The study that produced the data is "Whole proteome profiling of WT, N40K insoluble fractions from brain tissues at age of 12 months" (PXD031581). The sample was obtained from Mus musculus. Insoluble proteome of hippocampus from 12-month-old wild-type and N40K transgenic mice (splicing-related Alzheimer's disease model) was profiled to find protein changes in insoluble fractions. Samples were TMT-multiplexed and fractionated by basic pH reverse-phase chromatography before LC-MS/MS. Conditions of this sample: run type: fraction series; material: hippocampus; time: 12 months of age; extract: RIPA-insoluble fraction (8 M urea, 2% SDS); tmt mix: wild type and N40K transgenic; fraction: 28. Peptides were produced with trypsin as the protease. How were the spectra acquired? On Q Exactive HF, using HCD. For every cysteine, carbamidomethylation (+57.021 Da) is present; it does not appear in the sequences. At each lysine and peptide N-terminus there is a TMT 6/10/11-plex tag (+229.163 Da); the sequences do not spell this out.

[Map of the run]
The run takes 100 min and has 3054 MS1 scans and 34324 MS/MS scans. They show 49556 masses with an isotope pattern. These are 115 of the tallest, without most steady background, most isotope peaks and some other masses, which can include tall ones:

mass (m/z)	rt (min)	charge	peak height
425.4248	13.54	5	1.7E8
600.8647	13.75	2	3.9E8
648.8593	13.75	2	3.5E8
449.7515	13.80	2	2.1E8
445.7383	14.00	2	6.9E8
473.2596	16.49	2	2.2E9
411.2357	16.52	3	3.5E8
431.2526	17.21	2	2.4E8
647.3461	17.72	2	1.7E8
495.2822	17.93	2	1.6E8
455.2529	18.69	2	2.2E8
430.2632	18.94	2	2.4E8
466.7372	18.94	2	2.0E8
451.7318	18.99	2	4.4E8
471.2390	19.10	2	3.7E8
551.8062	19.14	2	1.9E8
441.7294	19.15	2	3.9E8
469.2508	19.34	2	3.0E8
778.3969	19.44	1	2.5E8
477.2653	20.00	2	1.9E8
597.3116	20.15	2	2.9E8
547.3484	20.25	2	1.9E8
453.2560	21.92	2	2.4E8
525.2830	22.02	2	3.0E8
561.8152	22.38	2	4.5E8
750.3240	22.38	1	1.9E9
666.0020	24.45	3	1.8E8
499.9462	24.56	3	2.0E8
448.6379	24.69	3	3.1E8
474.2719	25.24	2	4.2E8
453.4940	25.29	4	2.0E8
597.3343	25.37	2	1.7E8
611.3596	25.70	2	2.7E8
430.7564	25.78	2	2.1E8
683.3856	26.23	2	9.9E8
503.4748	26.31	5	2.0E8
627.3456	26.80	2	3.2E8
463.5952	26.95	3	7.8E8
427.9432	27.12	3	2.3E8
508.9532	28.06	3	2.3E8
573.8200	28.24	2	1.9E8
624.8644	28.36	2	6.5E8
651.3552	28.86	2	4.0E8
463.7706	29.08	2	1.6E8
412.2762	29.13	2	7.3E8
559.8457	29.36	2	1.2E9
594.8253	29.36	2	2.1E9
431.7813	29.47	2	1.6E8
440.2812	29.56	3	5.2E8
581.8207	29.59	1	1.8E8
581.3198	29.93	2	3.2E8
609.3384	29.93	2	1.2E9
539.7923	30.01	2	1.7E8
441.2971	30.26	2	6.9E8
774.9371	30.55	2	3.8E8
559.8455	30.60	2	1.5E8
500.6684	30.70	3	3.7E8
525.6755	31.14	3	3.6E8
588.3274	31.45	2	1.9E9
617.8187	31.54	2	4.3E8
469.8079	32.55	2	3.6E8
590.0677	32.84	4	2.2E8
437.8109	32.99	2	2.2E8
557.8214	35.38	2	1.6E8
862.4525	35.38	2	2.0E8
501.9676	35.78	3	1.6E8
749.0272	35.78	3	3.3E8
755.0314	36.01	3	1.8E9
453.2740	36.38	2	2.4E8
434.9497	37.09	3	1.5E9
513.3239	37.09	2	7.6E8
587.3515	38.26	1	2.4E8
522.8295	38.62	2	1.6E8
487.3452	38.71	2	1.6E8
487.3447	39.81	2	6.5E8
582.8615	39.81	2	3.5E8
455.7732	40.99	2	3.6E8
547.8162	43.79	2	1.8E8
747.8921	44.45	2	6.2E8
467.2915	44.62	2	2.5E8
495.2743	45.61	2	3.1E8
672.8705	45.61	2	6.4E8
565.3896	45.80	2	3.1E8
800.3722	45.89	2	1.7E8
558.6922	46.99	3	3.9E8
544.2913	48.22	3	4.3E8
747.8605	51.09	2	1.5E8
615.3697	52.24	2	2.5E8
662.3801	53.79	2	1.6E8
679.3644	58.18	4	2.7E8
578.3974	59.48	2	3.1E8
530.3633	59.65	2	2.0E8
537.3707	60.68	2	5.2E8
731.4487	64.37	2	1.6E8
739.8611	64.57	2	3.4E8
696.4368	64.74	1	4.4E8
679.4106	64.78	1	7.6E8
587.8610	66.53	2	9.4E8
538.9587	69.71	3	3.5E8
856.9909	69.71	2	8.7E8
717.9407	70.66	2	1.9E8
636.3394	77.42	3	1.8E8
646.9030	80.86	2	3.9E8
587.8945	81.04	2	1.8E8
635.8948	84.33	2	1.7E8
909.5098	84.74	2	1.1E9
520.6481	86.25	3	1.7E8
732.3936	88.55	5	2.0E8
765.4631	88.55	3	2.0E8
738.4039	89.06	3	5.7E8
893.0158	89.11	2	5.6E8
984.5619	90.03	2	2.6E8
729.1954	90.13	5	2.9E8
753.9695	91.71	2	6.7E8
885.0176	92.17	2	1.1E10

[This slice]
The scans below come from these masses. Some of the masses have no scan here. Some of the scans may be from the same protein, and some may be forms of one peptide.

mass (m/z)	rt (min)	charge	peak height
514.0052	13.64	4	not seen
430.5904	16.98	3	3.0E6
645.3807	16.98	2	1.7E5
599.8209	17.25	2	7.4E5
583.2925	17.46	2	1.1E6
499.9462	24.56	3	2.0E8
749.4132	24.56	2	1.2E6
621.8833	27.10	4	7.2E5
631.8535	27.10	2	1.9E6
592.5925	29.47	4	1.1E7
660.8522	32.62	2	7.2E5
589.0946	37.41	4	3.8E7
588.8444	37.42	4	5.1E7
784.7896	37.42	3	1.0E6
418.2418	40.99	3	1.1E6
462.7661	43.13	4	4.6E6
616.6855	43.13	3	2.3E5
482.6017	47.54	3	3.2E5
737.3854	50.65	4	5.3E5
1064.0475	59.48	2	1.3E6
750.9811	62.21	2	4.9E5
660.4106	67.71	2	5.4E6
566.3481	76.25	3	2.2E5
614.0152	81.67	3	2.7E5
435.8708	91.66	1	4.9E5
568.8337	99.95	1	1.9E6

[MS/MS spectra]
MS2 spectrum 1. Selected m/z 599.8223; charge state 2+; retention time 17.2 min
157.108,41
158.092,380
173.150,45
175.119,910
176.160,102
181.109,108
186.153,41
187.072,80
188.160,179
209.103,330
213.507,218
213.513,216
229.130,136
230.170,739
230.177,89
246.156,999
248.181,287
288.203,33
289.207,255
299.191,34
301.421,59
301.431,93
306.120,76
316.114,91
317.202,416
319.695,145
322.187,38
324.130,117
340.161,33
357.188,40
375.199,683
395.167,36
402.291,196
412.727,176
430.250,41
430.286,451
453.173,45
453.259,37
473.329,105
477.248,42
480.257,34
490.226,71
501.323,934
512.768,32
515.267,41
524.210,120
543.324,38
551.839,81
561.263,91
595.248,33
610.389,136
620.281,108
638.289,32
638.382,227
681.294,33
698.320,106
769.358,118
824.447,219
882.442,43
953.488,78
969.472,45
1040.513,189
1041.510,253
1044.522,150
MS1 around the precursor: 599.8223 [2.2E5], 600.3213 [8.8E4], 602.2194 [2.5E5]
Possible sequences:
#1 SLAHADEAR: almost certain, 99%
From: Unconventional myosin-XVIIIa (Myo18a, Q9JMH9)
Fragment assignments:
ion	m/z
y1 +R	175.119
y2 +A	246.156
y3 +E	375.199
y4 +D	490.226
y5 +A	561.263
y6 +H	698.320
y7 +A	769.358
y8 +L	882.442
b1 +S	317.202
b2 +L	430.286
b3 +A	501.323
b4 +H	638.382
b4++	319.695
b6 +AD	824.447
b6++	412.727
b7 +E	953.488
b7++	477.248
b8++ +A	512.768
y1-H2O	157.108
y1-NH3	158.092
y2-NH3	229.130
y3-H2O	357.188
y6-NH3	681.294
a1	289.207
a2	402.291
a3	473.329
a4	610.389
int(AH-CO)	181.109
int(AD)	187.072
int(AH)	209.103
int(ADE)	316.114
int(LAH)	322.187
int(HAD)	324.130
int(AHAD)	395.167
int(HADE)	453.173
whole tag	230.170

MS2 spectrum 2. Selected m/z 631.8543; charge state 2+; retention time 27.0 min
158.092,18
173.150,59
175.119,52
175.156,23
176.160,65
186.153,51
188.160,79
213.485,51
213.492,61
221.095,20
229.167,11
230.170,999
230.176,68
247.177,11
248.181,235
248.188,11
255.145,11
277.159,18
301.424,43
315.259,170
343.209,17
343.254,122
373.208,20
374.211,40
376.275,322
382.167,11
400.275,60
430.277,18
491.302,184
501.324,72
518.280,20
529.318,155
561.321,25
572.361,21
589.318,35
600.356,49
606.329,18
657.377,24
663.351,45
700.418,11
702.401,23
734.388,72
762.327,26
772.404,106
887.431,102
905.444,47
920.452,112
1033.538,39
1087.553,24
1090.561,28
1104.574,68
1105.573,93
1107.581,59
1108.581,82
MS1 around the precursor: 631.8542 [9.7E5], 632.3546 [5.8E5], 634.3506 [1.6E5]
Possible sequences:
#1 IGEAGDDK: almost certain, 99%
From: ubiquitinyl hydrolase 1 (Usp31, E9Q6Y8)
Fragment assignments:
ion	m/z
y1 +K	376.275
y2 +D	491.302
y3 +D	606.329
y4 +G	663.351
y5 +A	734.388
y7 +GE	920.452
b1 +I	343.254
b2 +G	400.275
b3 +E	529.318
b4 +A	600.356
b5 +G	657.377
b6 +D	772.404
b7 +D	887.431
a1	315.259
a3	501.324
a4	572.361
whole tag	230.170

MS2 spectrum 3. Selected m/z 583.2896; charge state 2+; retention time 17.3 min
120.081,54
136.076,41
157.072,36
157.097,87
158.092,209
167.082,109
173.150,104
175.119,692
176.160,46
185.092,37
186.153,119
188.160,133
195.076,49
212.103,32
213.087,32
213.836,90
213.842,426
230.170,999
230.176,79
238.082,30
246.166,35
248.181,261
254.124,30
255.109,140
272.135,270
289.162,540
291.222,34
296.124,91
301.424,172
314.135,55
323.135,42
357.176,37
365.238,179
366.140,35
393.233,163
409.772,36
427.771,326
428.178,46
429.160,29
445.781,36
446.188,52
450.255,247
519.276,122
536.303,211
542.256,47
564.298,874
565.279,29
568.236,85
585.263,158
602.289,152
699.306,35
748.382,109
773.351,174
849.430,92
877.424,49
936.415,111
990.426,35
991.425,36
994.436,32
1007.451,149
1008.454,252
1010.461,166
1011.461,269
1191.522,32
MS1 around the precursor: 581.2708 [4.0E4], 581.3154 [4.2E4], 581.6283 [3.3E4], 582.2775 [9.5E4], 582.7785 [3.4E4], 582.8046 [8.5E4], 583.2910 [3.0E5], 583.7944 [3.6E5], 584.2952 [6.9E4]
Possible sequences:
#1 YGNPSENR: highly likely, 90%
From: Angiomotin (Amot, Q8VHG2)
Fragment assignments:
ion	m/z
y1 +R	175.119
y2 +N	289.162
y5 +PSE	602.289
y7 +GN	773.351
b1 +Y	393.233
b2 +G	450.255
b3 +N	564.298
b5 +PS	748.382
b6 +E	877.424
y1-NH3	158.092
y2-NH3	272.135
y5-NH3	585.263
y6-NH3	699.306
a1	365.238
a3	536.303
a6	849.430
int(PS-CO)	157.097
int(PS-H2O)	167.082
int(PS)	185.092
int(NP)	212.103
int(PSE-H2O)	296.124
int(PSE)	314.135
int(NPSE)	428.178
imm. Y	136.076
whole tag	230.170

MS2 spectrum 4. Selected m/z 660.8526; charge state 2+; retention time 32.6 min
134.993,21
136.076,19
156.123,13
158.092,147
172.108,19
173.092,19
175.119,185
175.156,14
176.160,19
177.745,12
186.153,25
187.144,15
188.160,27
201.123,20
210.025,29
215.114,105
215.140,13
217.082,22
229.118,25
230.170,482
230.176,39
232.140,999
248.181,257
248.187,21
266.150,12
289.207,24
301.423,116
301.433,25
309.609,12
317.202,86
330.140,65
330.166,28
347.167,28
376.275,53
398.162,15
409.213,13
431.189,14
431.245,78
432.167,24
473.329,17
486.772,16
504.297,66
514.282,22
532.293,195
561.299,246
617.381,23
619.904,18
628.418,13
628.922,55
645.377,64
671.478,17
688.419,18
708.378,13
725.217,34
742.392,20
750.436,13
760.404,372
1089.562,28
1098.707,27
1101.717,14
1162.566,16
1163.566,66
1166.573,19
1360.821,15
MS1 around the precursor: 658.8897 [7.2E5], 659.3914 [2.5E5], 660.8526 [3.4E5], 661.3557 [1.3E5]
Possible sequences:
#1 SNTLDITDGR: almost certain, 99%
From: FRY like transcription coactivator (Fryl, F8VQ05)
Fragment assignments:
ion	m/z
y1 +R	175.119
y2 +G	232.140
y3 +D	347.167
y5 +IT	561.299
b1 +S	317.202
b2 +N	431.245
b3 +T	532.293
b4 +L	645.377
b5 +D	760.404
b8 +ITD	1089.562
y1-NH3	158.092
y2-NH3	215.114
y3-NH3	330.140
y4-NH3	431.189
b3-H2O	514.282
b5-H2O	742.392
a1	289.207
a3	504.297
a4	617.381
int(TL-CO)	187.144
int(LD-CO)	201.123
int(TL)	215.140
int(TD)	217.082
int(LD)	229.118
int(TLD)	330.166
whole tag	230.170

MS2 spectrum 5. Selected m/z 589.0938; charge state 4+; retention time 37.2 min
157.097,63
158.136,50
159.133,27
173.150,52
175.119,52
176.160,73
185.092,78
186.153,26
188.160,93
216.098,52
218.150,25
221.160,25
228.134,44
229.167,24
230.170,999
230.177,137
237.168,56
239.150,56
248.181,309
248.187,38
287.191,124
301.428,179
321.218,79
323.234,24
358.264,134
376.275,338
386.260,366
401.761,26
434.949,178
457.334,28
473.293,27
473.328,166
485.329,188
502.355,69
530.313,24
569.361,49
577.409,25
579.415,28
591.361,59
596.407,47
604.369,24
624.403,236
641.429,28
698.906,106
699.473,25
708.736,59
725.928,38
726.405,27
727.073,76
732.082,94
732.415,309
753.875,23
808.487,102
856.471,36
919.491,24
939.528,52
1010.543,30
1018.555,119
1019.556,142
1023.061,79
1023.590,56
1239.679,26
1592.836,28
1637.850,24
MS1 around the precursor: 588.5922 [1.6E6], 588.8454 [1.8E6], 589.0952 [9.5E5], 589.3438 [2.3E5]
Possible sequences:
#1 GVVRPSMSQCSSLKK at M+2: about even, 60%
#2 GVVRPSMSQ[Deamidated]CSSLKK at M+1: less likely, 10%
#3 another sequence or form: less likely, 30%
From: IQ motif and SEC7 domain-containing protein 1 (Iqsec1, Q8R0S2), if the peptide is right
Fragment assignments for the first candidate:
ion	m/z
y1 +K	376.275
b1 +G	287.191
b2 +V	386.260
b3 +V	485.329
b4 +R	641.429
b4++	321.218
b4-NH3	624.403
b6-NH3	808.487
b7-NH3	939.528
a2	358.264
a3	457.334
whole tag	230.170

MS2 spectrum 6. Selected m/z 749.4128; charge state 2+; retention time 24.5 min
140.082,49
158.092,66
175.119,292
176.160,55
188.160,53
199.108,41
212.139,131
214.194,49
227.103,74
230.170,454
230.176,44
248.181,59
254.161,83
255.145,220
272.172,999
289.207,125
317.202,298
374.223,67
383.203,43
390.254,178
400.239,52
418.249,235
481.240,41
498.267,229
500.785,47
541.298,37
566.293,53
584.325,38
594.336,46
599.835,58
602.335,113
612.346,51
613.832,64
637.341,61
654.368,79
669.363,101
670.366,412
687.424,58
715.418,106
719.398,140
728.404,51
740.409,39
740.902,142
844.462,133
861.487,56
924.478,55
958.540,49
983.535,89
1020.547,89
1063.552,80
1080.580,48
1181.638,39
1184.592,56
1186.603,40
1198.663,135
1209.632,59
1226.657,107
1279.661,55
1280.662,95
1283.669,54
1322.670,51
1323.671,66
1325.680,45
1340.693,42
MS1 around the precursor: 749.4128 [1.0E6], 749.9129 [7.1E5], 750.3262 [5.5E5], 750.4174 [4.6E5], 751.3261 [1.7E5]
Possible sequences:
#1 STPSLERPEPR: almost certain, 99%
From: IQ motif and SEC7 domain-containing protein 1 (Iqsec1, Q8R0S2)
Fragment assignments:
ion	m/z
y1 +R	175.119
y2 +P	272.172
y4 +PE	498.267
y5 +R	654.368
y8 +SLE	983.535
y9 +P	1080.580
b1 +S	317.202
b2 +T	418.249
b4 +PS	602.335
b5 +L	715.418
b6 +E	844.462
b7++ +R	500.785
b9 +PE	1226.657
b9++	613.832
y1-NH3	158.092
y2-H2O	254.161
y2-NH3	255.145
y3-H2O	383.203
y4-NH3	481.240
y5-NH3	637.341
y9-NH3	1063.552
b2-H2O	400.239
b4-H2O	584.325
b9-NH3	1209.632
a1	289.207
a2	390.254
a5	687.424
a9	1198.663
prec-H2O++	740.409
prec-NH3++	740.902
int(TP)	199.108
int(PE)	227.103
whole tag	230.170

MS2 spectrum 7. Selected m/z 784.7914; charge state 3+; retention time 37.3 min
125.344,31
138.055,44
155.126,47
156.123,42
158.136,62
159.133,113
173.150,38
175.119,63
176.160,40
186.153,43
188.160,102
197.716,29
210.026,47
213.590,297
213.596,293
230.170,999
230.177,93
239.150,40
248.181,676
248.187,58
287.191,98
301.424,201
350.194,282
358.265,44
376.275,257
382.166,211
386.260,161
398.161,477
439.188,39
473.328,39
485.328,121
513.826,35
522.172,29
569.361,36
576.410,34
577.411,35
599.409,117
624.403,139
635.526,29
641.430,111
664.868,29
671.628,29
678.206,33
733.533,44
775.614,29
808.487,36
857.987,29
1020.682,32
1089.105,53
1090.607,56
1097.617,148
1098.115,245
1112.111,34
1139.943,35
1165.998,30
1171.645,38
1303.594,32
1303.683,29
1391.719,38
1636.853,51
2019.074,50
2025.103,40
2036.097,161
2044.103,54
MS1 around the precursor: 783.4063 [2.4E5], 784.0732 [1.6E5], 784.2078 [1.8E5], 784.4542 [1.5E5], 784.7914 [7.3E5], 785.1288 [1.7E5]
Possible sequences:
#1 GVVRPSMSQCSSLKK at M+1: almost certain, 99%
From: IQ motif and SEC7 domain-containing protein 1 (Iqsec1, Q8R0S2)
Fragment assignments:
ion	m/z
y1 +K	376.275
y2 +K	733.533
y5 +SSL	1020.682
b1 +G	287.191
b2 +V	386.260
b3 +V	485.328
b4 +R	641.430
b9	1171.645
b4-NH3	624.403
b6-NH3	808.487
a2	358.265
whole tag	230.170

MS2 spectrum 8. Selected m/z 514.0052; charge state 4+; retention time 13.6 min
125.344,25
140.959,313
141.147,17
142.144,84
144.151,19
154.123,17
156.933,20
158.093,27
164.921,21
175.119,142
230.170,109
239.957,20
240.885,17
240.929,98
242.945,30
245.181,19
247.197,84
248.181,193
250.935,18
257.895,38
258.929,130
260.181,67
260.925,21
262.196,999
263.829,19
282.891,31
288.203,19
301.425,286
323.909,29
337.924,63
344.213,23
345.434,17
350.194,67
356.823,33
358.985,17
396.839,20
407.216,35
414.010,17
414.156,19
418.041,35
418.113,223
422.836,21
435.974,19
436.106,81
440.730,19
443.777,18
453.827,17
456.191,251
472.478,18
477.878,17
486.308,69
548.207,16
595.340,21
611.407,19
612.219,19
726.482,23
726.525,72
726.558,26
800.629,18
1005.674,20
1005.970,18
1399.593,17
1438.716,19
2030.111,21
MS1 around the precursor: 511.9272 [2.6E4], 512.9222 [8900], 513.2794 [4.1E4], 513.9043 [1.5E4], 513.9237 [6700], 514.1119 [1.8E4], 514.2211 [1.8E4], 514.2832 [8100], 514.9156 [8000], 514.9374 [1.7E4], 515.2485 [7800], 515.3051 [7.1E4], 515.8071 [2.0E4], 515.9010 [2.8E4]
Possible sequences: no peptide assigned

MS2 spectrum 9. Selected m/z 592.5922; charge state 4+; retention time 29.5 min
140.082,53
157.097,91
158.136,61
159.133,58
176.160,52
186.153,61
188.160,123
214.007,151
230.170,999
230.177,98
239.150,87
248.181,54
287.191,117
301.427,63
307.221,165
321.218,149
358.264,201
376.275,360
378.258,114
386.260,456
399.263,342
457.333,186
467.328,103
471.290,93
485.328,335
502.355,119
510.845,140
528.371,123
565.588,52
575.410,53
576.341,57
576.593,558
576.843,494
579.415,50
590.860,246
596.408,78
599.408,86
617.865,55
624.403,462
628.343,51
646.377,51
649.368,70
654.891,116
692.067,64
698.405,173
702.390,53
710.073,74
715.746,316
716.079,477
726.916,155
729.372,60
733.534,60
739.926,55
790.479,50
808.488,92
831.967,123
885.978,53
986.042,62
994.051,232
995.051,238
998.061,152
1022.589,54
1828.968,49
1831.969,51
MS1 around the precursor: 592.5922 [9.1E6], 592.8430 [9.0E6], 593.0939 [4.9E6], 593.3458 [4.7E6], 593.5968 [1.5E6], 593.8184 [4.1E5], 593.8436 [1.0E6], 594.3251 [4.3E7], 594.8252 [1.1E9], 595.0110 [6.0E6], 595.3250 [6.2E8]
Possible sequences:
#1 GVVRPSM[Oxidation]SQCSSLKK: almost certain, 99%
From: IQ motif and SEC7 domain-containing protein 1 (Iqsec1, Q8R0S2)
Fragment assignments:
ion	m/z
y1 +K	376.275
y2 +K	733.534
y4++ +SL	467.328
y5++ +S	510.845
y6++ +C	590.860
y7++ +Q	654.891
y8++ +S	698.405
y12+++	628.343
b1 +G	287.191
b2 +V	386.260
b3 +V	485.328
b4++ +R	321.218
y7-NH3++	646.377
b4-NH3	624.403
b6-NH3	808.488
a2	358.264
a3	457.333
prec-CH4SO++++	576.593
whole tag	230.170
prec-CH4SO++++ M+1	576.843

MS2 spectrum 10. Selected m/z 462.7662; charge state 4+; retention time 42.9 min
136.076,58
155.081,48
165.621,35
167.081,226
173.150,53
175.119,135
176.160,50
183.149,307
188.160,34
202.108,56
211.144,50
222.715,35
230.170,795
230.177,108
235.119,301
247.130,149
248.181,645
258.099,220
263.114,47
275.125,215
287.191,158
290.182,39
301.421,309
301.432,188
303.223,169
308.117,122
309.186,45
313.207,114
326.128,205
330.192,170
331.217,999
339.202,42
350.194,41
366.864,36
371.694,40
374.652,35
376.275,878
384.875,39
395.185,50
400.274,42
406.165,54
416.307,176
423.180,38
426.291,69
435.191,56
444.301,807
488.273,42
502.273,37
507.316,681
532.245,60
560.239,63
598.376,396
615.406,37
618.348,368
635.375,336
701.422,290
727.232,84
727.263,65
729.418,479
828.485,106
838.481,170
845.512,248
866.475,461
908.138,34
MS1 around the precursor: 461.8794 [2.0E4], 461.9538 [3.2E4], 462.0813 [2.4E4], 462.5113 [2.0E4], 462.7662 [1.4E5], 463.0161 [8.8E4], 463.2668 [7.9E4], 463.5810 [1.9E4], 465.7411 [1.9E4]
Possible sequences:
#1 TLPGMHHPIQMK: almost certain, 99%
From: CUGBP Elav-like family member 2 (Celf2, Q9Z0H4)
Fragment assignments:
ion	m/z
y1 +K	376.275
y2 +M	507.316
y3 +Q	635.375
y5 +PI	845.512
b1 +T	331.217
b2 +L	444.301
b4 +PG	598.376
b5 +M	729.418
b6 +H	866.475
b7++ +H	502.273
y3-NH3	618.348
y5-NH3	828.485
b2-H2O	426.291
a1	303.223
a2	416.307
a5	701.422
a6	838.481
int(PG)	155.081
int(LP-CO)	183.149
int(LP)	211.144
int(HP)	235.119
int(HH-CO)	247.130
int(HH)	275.125
int(GMH)	326.128
int(PIQ)	339.202
int(MHH)	406.165
int(PGMH)	423.180
int(PGMHH)	560.239
whole tag	230.170

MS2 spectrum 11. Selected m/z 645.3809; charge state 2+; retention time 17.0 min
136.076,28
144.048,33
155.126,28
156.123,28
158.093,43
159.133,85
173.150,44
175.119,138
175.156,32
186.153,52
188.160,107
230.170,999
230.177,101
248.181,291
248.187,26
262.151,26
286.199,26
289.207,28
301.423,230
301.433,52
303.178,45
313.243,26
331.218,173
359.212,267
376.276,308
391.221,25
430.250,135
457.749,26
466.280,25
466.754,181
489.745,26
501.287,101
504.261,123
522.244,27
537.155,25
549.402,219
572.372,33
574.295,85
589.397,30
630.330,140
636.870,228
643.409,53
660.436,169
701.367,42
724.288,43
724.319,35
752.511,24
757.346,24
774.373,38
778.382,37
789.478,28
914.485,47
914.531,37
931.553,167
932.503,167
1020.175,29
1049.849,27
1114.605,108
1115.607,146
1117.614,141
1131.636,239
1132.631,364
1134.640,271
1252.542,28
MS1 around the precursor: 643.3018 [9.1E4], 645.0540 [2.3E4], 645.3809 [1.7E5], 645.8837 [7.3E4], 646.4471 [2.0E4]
Possible sequences:
#1 EAAEAGRK: almost certain, 98%
From: Unconventional myosin-XVIIIa (Myo18a, Q9JMH9)
Fragment assignments:
ion	m/z
y1 +K	376.276
y3 +GR	589.397
y4 +A	660.436
y5 +E	789.478
y7 +AA	931.553
y7++	466.280
b1 +E	359.212
b2 +A	430.250
b3 +A	501.287
b4 +E	630.330
b5 +A	701.367
b7 +GR	914.485
b7++	457.749
y3-NH3	572.372
y4-NH3	643.409
y7-NH3	914.531
a1	331.218
prec-NH3++	636.870
whole tag	230.170

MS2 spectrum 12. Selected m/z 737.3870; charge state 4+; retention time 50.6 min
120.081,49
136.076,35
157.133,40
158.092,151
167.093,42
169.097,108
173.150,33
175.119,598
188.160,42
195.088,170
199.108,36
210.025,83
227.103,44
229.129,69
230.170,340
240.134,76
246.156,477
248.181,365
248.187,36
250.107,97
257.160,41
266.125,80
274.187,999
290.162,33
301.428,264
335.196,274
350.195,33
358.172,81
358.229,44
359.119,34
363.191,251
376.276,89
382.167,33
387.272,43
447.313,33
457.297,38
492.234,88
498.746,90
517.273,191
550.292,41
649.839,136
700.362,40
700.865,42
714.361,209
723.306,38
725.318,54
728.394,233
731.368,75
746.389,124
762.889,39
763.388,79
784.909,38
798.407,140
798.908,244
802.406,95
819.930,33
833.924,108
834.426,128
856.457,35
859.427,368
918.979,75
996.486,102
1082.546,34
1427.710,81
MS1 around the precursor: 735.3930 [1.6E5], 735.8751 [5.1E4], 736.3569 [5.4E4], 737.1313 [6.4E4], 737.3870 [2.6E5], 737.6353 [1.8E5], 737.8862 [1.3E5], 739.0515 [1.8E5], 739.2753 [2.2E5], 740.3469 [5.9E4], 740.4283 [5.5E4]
Possible sequences:
#1 QVMREPEAQEPAALGIHGAVDQDVR at M+1: almost certain, 99%
From: RIKEN cDNA 4933427D14 gene (4933427D14Rik, A0A0N4SUT6)
Fragment assignments:
ion	m/z
y1 +R	175.119
y2 +V	274.187
y4 +QD	517.273
y6 +VD	731.368
y7 +A	802.406
y8 +G	859.427
y9 +H	996.486
y9++	498.746
b1 +Q	358.229
b2 +V	457.297
b7++	550.292
b9++ +AQ	649.839
b10 +E	1427.710
b10++	714.361
b11++ +P	762.889
b12++ +A	798.407
b13++ +A	833.924
b15++ +LG	918.979
y1-NH3	158.092
y2-NH3	257.160
b5-NH3	856.457
b7-NH3	1082.546
int(HG-CO)	167.093
int(PA)	169.097
int(HG)	195.088
int(EP-CO)	199.108
int(EP)	227.103
int(PAA)	240.134
int(HGA)	266.125
int(DQD)	359.119
whole tag	230.170
b11++ M+1	763.388
b12++ M+1	798.908
b13++ M+1	834.426

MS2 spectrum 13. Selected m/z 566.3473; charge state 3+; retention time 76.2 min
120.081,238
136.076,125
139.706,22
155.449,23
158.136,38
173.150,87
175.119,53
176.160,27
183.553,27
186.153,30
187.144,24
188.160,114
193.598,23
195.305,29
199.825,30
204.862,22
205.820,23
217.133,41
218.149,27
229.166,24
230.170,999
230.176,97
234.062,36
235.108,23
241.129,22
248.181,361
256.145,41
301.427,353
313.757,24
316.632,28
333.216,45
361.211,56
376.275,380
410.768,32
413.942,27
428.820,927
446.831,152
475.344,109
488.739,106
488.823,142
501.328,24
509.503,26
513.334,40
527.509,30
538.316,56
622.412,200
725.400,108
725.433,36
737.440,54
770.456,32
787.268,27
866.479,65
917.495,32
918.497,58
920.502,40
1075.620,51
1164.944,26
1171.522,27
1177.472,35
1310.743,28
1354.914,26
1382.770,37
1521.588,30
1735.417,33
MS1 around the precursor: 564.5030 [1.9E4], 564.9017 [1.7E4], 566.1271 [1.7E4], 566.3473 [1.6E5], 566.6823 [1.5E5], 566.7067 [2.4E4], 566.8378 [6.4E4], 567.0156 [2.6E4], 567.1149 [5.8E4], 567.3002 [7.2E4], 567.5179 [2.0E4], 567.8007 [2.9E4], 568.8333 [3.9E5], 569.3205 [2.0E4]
Possible sequences:
#1 MKLEDFVK: almost certain, 99%
From: IQ motif and SEC7 domain-containing protein 1 (Iqsec1, Q8R0S2)
Fragment assignments:
ion	m/z
y1 +K	376.275
y2 +V	475.344
y3 +F	622.412
y4 +D	737.440
y5 +E	866.479
b1 +M	361.211
b5	1075.620
b5++	538.316
a1	333.216
imm. F	120.081
whole tag	230.170

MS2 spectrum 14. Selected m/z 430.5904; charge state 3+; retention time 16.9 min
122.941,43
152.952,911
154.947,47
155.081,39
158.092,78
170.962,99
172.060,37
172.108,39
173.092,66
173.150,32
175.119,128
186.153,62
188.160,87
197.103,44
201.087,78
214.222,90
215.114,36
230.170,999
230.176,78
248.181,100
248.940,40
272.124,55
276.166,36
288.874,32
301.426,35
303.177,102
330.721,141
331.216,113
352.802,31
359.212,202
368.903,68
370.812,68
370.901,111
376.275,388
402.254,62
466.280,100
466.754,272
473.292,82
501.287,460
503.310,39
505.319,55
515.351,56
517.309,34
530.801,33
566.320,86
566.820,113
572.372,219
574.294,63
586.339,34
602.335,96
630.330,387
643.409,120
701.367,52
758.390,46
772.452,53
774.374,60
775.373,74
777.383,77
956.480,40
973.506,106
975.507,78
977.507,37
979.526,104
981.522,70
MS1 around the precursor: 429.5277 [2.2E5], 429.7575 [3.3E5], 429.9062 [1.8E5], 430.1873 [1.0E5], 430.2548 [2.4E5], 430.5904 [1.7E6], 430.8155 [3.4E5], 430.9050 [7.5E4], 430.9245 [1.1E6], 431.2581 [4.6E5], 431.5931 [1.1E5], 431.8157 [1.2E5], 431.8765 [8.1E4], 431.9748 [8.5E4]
The same neutral mass as scan 11, in a different charge state and at about the same time. The peaks in common include that scan's b1, b3, b4, b5, y1 and y7++.
Possible sequences:
#1 EAAEAGRK: almost certain, 99%
From: Unconventional myosin-XVIIIa (Myo18a, Q9JMH9)
Fragment assignments:
ion	m/z
y1 +K	376.275
y4++ +AGR	330.721
y7++ +AAE	466.280
b1 +E	359.212
b3 +AA	501.287
b4 +E	630.330
b5 +A	701.367
b6 +G	758.390
y2-NH3	515.351
y3-NH3	572.372
y4-NH3	643.409
y5-NH3	772.452
a1	331.216
a2	402.254
a3	473.292
a4	602.335
int(AAE)	272.124
whole tag	230.170

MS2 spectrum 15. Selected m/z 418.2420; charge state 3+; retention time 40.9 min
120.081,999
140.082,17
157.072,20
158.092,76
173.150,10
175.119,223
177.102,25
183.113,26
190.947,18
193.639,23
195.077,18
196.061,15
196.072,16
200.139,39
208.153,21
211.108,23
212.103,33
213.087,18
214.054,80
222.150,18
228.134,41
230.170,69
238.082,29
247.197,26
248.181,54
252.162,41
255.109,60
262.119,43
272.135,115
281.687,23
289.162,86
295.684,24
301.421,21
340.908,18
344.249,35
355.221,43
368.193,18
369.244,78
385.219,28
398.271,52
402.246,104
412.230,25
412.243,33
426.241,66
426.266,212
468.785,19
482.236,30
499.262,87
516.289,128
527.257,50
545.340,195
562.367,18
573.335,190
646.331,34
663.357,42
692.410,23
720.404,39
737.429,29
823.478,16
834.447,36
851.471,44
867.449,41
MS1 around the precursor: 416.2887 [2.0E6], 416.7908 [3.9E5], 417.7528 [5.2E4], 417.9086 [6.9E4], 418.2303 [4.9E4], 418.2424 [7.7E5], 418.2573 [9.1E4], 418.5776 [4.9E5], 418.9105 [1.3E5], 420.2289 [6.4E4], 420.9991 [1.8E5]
Possible sequences:
#1 RGFFNLNR: almost certain, 99%
From: Unconventional myosin-XVIIIa (Myo18a, Q9JMH9)
Fragment assignments:
ion	m/z
y1 +R	175.119
y2 +N	289.162
y3 +L	402.246
y4 +N	516.289
y5 +F	663.357
y7 +GF	867.449
b1++ +R	193.639
b2++ +G	222.150
b3++ +F	295.684
b4 +F	737.429
b5 +N	851.471
b5++	426.241
y1-NH3	158.092
y2-NH3	272.135
y3-NH3	385.219
y4-NH3	499.262
y5-NH3	646.331
b2-NH3	426.266
b3-NH3	573.335
b4-NH3	720.404
b5-NH3	834.447
a3	562.367
a5	823.478
prec-H2O+++	412.243
int(NL-CO)	200.139
int(NL)	228.134
int(FN)	262.119
imm. F	120.081
whole tag	230.170

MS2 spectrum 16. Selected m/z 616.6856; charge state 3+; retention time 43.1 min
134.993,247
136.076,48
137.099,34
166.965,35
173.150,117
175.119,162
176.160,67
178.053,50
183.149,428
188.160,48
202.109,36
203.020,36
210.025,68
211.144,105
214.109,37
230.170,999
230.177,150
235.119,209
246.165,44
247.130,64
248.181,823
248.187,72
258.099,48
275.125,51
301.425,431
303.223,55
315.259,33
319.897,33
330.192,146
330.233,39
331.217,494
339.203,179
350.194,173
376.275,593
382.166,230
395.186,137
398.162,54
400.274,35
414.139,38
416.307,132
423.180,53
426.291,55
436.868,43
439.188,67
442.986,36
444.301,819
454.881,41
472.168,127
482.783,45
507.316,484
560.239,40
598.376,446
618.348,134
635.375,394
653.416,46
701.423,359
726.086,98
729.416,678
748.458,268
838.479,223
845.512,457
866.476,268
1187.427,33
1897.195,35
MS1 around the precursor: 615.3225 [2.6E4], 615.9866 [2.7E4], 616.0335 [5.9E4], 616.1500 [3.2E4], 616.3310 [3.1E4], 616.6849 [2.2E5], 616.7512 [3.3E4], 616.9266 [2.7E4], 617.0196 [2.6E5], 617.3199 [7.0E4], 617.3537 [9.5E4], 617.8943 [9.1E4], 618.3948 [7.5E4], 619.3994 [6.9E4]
The same neutral mass as scan 10, in a different charge state and at about the same time. The peaks in common include scan 10's b2, b4, b5, b6, y1, y2, y3 and y5.
Possible sequences:
#1 TLPGMHHPIQMK: almost certain, 99%
From: CUGBP Elav-like family member 2 (Celf2, Q9Z0H4)
Fragment assignments:
ion	m/z
y1 +K	376.275
y2 +M	507.316
y3 +Q	635.375
y4 +I	748.458
y5 +P	845.512
b1 +T	331.217
b2 +L	444.301
b4 +PG	598.376
b5 +M	729.416
b6 +H	866.476
y3-NH3	618.348
b2-H2O	426.291
a1	303.223
a2	416.307
a5	701.423
a6	838.479
int(LP-CO)	183.149
int(LP)	211.144
int(HP)	235.119
int(HH-CO)	247.130
int(HH)	275.125
int(PIQ)	339.203
int(PGMH)	423.180
int(PGMHH)	560.239
whole tag	230.170

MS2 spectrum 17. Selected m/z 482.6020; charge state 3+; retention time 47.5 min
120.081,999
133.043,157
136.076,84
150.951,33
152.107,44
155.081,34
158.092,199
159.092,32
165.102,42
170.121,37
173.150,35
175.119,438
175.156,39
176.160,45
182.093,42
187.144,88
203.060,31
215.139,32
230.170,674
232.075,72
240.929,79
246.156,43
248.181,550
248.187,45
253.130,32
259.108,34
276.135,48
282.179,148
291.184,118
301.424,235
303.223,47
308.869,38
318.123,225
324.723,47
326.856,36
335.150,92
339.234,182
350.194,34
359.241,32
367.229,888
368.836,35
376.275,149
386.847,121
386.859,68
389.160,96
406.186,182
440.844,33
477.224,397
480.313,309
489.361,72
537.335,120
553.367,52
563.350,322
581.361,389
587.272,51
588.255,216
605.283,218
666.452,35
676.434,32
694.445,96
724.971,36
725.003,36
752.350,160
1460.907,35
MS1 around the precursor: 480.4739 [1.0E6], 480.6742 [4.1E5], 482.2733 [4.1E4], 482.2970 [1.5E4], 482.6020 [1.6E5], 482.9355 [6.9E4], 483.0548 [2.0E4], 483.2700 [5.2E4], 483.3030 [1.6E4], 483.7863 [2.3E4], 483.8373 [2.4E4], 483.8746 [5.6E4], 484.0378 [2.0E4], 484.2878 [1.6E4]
Possible sequences:
#1 HLTLFQAACR: almost certain, 99%
From: Unconventional myosin-XVIIIa (Myo18a, Q9JMH9)
Fragment assignments:
ion	m/z
y1 +R	175.119
y2 +C	335.150
y3 +A	406.186
y4 +A	477.224
y5 +Q	605.283
y6 +F	752.350
b1 +H	367.229
b2 +L	480.313
b3 +T	581.361
b3++	291.184
b4 +L	694.445
y1-NH3	158.092
y2-NH3	318.123
y3-NH3	389.160
y5-NH3	588.255
b3-H2O	563.350
b3-H2O++	282.179
b4-H2O	676.434
a1	339.234
a3	553.367
a4	666.452
int(LT-CO)	187.144
int(LT)	215.139
int(AC)	232.075
int(FQ)	276.135
imm. F	120.081
imm. C(cam)	133.043
whole tag	230.170

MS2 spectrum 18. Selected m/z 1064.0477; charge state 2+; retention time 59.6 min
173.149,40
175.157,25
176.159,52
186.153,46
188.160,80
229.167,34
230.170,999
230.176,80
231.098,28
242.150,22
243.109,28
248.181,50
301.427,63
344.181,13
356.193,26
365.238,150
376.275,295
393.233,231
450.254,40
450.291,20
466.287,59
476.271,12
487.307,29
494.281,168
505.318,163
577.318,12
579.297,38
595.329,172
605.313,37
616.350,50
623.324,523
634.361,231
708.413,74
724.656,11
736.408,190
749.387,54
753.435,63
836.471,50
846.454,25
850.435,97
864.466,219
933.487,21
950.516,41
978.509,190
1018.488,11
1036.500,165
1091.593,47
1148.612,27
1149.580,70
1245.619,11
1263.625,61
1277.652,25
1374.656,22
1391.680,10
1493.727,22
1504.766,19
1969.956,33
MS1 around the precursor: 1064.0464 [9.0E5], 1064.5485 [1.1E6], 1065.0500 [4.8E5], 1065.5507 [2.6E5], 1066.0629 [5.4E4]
Possible sequences:
#1 YTELQNLGETDEEK: almost certain, 99%
From: Small ribosomal subunit protein mS23 (Mrps23, Q8VE22)
Fragment assignments:
ion	m/z
y1 +K	376.275
y2 +E	505.318
y3 +E	634.361
y4 +D	749.387
y5 +T	850.435
y7 +GE	1036.500
y8 +L	1149.580
y9 +N	1263.625
y10 +Q	1391.680
y11 +L	1504.766
b1 +Y	393.233
b2 +T	494.281
b3 +E	623.324
b4 +L	736.408
b5 +Q	864.466
b6 +N	978.509
b7 +L	1091.593
b8 +G	1148.612
b9 +E	1277.652
b11 +TD	1493.727
y2-H2O	487.307
y3-H2O	616.350
y7-H2O	1018.488
y9-H2O	1245.619
y10-NH3	1374.656
b2-H2O	476.271
b3-H2O	605.313
b5-H2O	846.454
a1	365.238
a2	466.287
a3	595.329
a4	708.413
a5	836.471
a6	950.516
int(TE)	231.098
int(LQ)	242.150
int(QN)	243.109
int(TEL)	344.181
int(LQN)	356.193
whole tag	230.170

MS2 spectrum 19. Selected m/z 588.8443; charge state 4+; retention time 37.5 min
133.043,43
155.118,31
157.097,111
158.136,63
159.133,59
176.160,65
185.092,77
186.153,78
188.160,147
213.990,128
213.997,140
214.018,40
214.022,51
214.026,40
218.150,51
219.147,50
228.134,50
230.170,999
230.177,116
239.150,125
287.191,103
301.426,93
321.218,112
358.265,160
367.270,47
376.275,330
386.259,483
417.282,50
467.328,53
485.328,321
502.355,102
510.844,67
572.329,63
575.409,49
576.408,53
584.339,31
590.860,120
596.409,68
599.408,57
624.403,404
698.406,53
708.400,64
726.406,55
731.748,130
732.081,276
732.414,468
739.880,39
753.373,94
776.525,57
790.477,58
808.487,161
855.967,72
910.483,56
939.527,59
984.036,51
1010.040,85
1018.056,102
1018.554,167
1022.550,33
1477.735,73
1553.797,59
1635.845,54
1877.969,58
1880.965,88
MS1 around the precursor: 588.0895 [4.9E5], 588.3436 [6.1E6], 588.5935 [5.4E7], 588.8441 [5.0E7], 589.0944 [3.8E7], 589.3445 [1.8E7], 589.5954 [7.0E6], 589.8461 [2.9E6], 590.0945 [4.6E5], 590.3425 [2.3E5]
Possible sequences:
#1 GVVRPSMSQCSSLKK at M+1: almost certain, 99%
From: IQ motif and SEC7 domain-containing protein 1 (Iqsec1, Q8R0S2)
Fragment assignments:
ion	m/z
y1 +K	376.275
y2++ +K	367.270
y4++ +SL	467.328
y5++ +S	510.844
y6++ +C	590.860
y8++ +SQ	698.406
y11++ +PSM	855.967
b1 +G	287.191
b2 +V	386.259
b3 +V	485.328
b4++ +R	321.218
b12++	753.373
b4-NH3	624.403
b6-NH3	808.487
b7-NH3	939.527
a2	358.265
prec-NH3++++	584.339
imm. C(cam)	133.043
whole tag	230.170

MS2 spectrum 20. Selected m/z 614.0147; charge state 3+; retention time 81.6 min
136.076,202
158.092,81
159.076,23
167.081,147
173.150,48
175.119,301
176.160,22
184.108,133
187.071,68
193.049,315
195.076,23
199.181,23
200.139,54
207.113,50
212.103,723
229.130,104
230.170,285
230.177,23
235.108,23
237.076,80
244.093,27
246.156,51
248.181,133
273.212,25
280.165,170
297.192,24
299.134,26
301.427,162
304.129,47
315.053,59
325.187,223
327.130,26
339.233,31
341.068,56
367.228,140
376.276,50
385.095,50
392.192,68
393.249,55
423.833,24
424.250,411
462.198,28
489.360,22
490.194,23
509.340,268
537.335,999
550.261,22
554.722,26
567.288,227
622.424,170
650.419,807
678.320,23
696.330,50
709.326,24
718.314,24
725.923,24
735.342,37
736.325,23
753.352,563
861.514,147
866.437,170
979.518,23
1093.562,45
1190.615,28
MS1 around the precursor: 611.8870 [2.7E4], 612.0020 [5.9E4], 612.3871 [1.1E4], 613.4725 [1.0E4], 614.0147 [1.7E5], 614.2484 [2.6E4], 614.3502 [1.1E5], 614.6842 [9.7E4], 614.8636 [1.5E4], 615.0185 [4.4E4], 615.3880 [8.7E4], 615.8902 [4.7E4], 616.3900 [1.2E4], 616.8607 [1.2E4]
Possible sequences:
#1 HGLIPNLLGEGTYAR: almost certain, 99%
From: Glycogen debranching enzyme (Agl, F8VPN4)
Fragment assignments:
ion	m/z
y1 +R	175.119
y2 +A	246.156
y5 +GTY	567.288
y6 +E	696.330
y7 +G	753.352
y8 +L	866.437
y9 +L	979.518
y10 +N	1093.562
y11 +P	1190.615
b1 +H	367.228
b2 +G	424.250
b3 +L	537.335
b4 +I	650.419
b6 +PN	861.514
y1-NH3	158.092
y2-NH3	229.130
y3-NH3	392.192
y5-NH3	550.261
y6-H2O	678.320
y7-H2O	735.342
y7-NH3	736.325
a1	339.233
a3	509.340
a4	622.424
int(GT)	159.076
int(PN-CO)	184.108
int(GE)	187.071
int(YA-CO)	207.113
int(PN)	212.103
int(YA)	235.108
int(GEG)	244.093
int(IPN)	325.187
imm. Y	136.076
whole tag	230.170

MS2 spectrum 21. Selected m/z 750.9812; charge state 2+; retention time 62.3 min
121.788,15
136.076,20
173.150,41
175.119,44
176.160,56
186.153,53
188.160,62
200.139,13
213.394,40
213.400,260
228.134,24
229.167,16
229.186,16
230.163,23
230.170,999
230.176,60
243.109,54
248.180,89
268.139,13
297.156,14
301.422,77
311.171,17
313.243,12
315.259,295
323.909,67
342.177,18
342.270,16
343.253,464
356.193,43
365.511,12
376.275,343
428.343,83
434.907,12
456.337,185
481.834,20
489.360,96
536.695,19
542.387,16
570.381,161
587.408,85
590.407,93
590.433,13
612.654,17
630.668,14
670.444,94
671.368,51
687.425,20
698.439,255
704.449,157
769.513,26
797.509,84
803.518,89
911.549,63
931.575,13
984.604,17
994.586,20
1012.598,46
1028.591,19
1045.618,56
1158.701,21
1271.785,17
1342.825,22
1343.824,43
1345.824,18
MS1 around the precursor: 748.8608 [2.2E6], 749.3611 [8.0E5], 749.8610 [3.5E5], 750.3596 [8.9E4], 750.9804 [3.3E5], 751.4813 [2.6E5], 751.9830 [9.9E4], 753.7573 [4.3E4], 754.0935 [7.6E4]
Possible sequences:
#1 LINQVNTIK: almost certain, 99%
From: FRY like transcription coactivator (Fryl, F8VQ05)
Fragment assignments:
ion	m/z
y1 +K	376.275
y2 +I	489.360
y3 +T	590.407
y4 +N	704.449
y5 +V	803.518
y6 +Q	931.575
y7 +N	1045.618
y8 +I	1158.701
b1 +L	343.253
b2 +I	456.337
b3 +N	570.381
b4 +Q	698.439
b5 +V	797.509
b6 +N	911.549
b7 +T	1012.598
y4-NH3	687.425
y7-NH3	1028.591
b7-H2O	994.586
a1	315.259
a2	428.343
a3	542.387
a4	670.444
a5	769.513
a7	984.604
int(IN-CO)	200.139
int(IN)	228.134
int(NQ)	243.109
int(NQV)	342.177
int(INQ)	356.193
whole tag	230.170

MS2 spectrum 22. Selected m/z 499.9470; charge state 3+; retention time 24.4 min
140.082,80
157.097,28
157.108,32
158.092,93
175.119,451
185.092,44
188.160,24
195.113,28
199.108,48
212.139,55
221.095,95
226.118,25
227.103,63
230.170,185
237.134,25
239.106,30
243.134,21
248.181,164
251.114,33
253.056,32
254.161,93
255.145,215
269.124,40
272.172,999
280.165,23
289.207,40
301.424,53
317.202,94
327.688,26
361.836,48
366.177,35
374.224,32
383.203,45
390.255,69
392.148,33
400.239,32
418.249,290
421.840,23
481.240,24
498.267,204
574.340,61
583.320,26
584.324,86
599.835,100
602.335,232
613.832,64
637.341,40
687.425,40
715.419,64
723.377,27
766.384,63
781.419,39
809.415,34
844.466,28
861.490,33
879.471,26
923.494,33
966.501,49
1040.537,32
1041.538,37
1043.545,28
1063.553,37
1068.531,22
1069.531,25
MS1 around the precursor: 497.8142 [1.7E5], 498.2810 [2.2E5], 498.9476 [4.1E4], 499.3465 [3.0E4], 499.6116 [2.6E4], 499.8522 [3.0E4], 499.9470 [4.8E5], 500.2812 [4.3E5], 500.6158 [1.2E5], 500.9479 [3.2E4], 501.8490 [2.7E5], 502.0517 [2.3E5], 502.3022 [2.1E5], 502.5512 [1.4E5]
Same neutral mass as scan 6, in a different charge state and at about the same time. The peaks in common include scan 6's b2, b4, b5, b6, b9++, y1, y2 and y4.
Possible sequences:
#1 STPSLERPEPR: almost certain, 99%
From: IQ motif and SEC7 domain-containing protein 1 (Iqsec1, Q8R0S2)
Fragment assignments:
ion	m/z
y1 +R	175.119
y2 +P	272.172
y4 +PE	498.267
y5++ +R	327.688
b1 +S	317.202
b2 +T	418.249
b4 +PS	602.335
b5 +L	715.419
b6 +E	844.466
b9++ +RPE	613.832
y1-H2O	157.108
y1-NH3	158.092
y2-H2O	254.161
y2-NH3	255.145
y3-H2O	383.203
y4-NH3	481.240
y5-NH3	637.341
y6-NH3	766.384
y7-NH3	879.471
y8-NH3	966.501
y9-NH3	1063.553
b2-H2O	400.239
b4-H2O	584.324
a1	289.207
a2	390.255
a4	574.340
a5	687.425
int(PS-CO)	157.097
int(PS)	185.092
int(TP)	199.108
int(PE)	227.103
int(LE)	243.134
int(PSLER)	583.320
whole tag	230.170

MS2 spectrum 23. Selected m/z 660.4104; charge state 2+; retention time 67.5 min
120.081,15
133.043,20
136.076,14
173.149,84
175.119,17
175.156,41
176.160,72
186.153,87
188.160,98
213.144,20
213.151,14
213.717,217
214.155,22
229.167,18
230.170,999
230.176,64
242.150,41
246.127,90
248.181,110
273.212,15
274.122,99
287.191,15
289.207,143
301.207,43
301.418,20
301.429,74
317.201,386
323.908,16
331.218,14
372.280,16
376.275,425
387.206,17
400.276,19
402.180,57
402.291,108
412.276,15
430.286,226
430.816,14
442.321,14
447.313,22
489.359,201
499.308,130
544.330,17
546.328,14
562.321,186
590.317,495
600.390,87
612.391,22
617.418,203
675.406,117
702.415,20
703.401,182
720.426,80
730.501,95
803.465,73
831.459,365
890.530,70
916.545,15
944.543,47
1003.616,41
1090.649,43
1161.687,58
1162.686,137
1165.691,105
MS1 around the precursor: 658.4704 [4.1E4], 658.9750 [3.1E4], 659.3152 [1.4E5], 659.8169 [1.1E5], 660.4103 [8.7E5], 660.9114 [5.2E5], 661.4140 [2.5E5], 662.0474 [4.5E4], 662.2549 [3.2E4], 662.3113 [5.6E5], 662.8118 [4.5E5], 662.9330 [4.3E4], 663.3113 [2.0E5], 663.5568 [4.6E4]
Possible sequences:
#1 SLCIQIK: almost certain, 99%
From: Unconventional myosin-XVIIIa (Myo18a, Q9JMH9)
Fragment assignments:
ion	m/z
y1 +K	376.275
y2 +I	489.359
y3 +Q	617.418
y4 +I	730.501
y5 +C	890.530
y6 +L	1003.616
b1 +S	317.201
b2 +L	430.286
b3 +C	590.317
b4 +I	703.401
b5 +Q	831.459
b6 +I	944.543
y3-NH3	600.390
b2-H2O	412.276
a1	289.207
a2	402.291
a3	562.321
a4	675.406
a5	803.465
a6	916.545
int(IQ-CO)	214.155
int(IQ)	242.150
int(LC-CO)	246.127
int(LC)	274.122
int(LCI)	387.206
int(CIQ)	402.180
imm. C(cam)	133.043
whole tag	230.170

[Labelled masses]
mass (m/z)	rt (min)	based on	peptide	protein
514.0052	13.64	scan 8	no label	-
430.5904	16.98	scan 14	EAAEAGRK	Myo18a
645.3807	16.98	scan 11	EAAEAGRK	Myo18a
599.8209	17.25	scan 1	SLAHADEAR	Myo18a
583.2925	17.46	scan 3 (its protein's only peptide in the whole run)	YGNPSENR	Amot (rests on one peptide)
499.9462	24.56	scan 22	STPSLERPEPR	Iqsec1
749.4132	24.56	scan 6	STPSLERPEPR	Iqsec1
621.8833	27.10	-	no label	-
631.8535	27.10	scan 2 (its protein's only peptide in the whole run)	IGEAGDDK	Usp31 (rests on one peptide)
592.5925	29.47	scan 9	GVVRPSM[Oxidation]SQCSSLKK	Iqsec1
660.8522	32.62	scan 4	SNTLDITDGR	Fryl
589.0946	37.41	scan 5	GVVRPSMSQCSSLKK at M+2 (uncertain)	Iqsec1, if the peptide is right
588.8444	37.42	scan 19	GVVRPSMSQCSSLKK at M+1	Iqsec1
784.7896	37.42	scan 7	GVVRPSMSQCSSLKK at M+1	Iqsec1
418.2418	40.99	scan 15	RGFFNLNR	Myo18a
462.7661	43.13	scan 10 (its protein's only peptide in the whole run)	TLPGMHHPIQMK	Celf2 (rests on one peptide)
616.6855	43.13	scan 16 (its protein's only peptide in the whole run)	TLPGMHHPIQMK	Celf2 (rests on one peptide)
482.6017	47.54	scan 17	HLTLFQAACR	Myo18a
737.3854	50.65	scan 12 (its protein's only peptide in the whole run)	QVMREPEAQEPAALGIHGAVDQDVR at M+1	RIKEN cDNA 4933427D14 gene (A0A0N4SUT6) (rests on one peptide)
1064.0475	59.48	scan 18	YTELQNLGETDEEK	Mrps23
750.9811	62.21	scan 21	LINQVNTIK	Fryl
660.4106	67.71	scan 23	SLCIQIK	Myo18a
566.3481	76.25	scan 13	MKLEDFVK	Iqsec1
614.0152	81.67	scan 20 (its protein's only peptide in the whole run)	HGLIPNLLGEGTYAR	Agl (rests on one peptide)
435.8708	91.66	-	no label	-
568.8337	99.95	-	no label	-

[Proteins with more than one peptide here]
- Scans 1, 11, 14, 15, 17 and 23: 5 peptides of Unconventional myosin-XVIIIa (Myo18a, Q9JMH9). These scans cover residues 43-50, 680-687, 865-873, 1016-1022 and 1187-1196 of its 2050 residues.
- Scans 4 and 21: 2 peptides of FRY like transcription coactivator (Fryl, F8VQ05). These scans cover residues 1958-1967 and 2846-2854 of its 3007 residues.
- Scans 6, 7, 9, 13, 19 and 22: 3 peptides of IQ motif and SEC7 domain-containing protein 1 (Iqsec1, Q8R0S2). These scans cover residues 359-369, 675-682 and 879-893 of its 961 residues. Scan 5 may belong here too.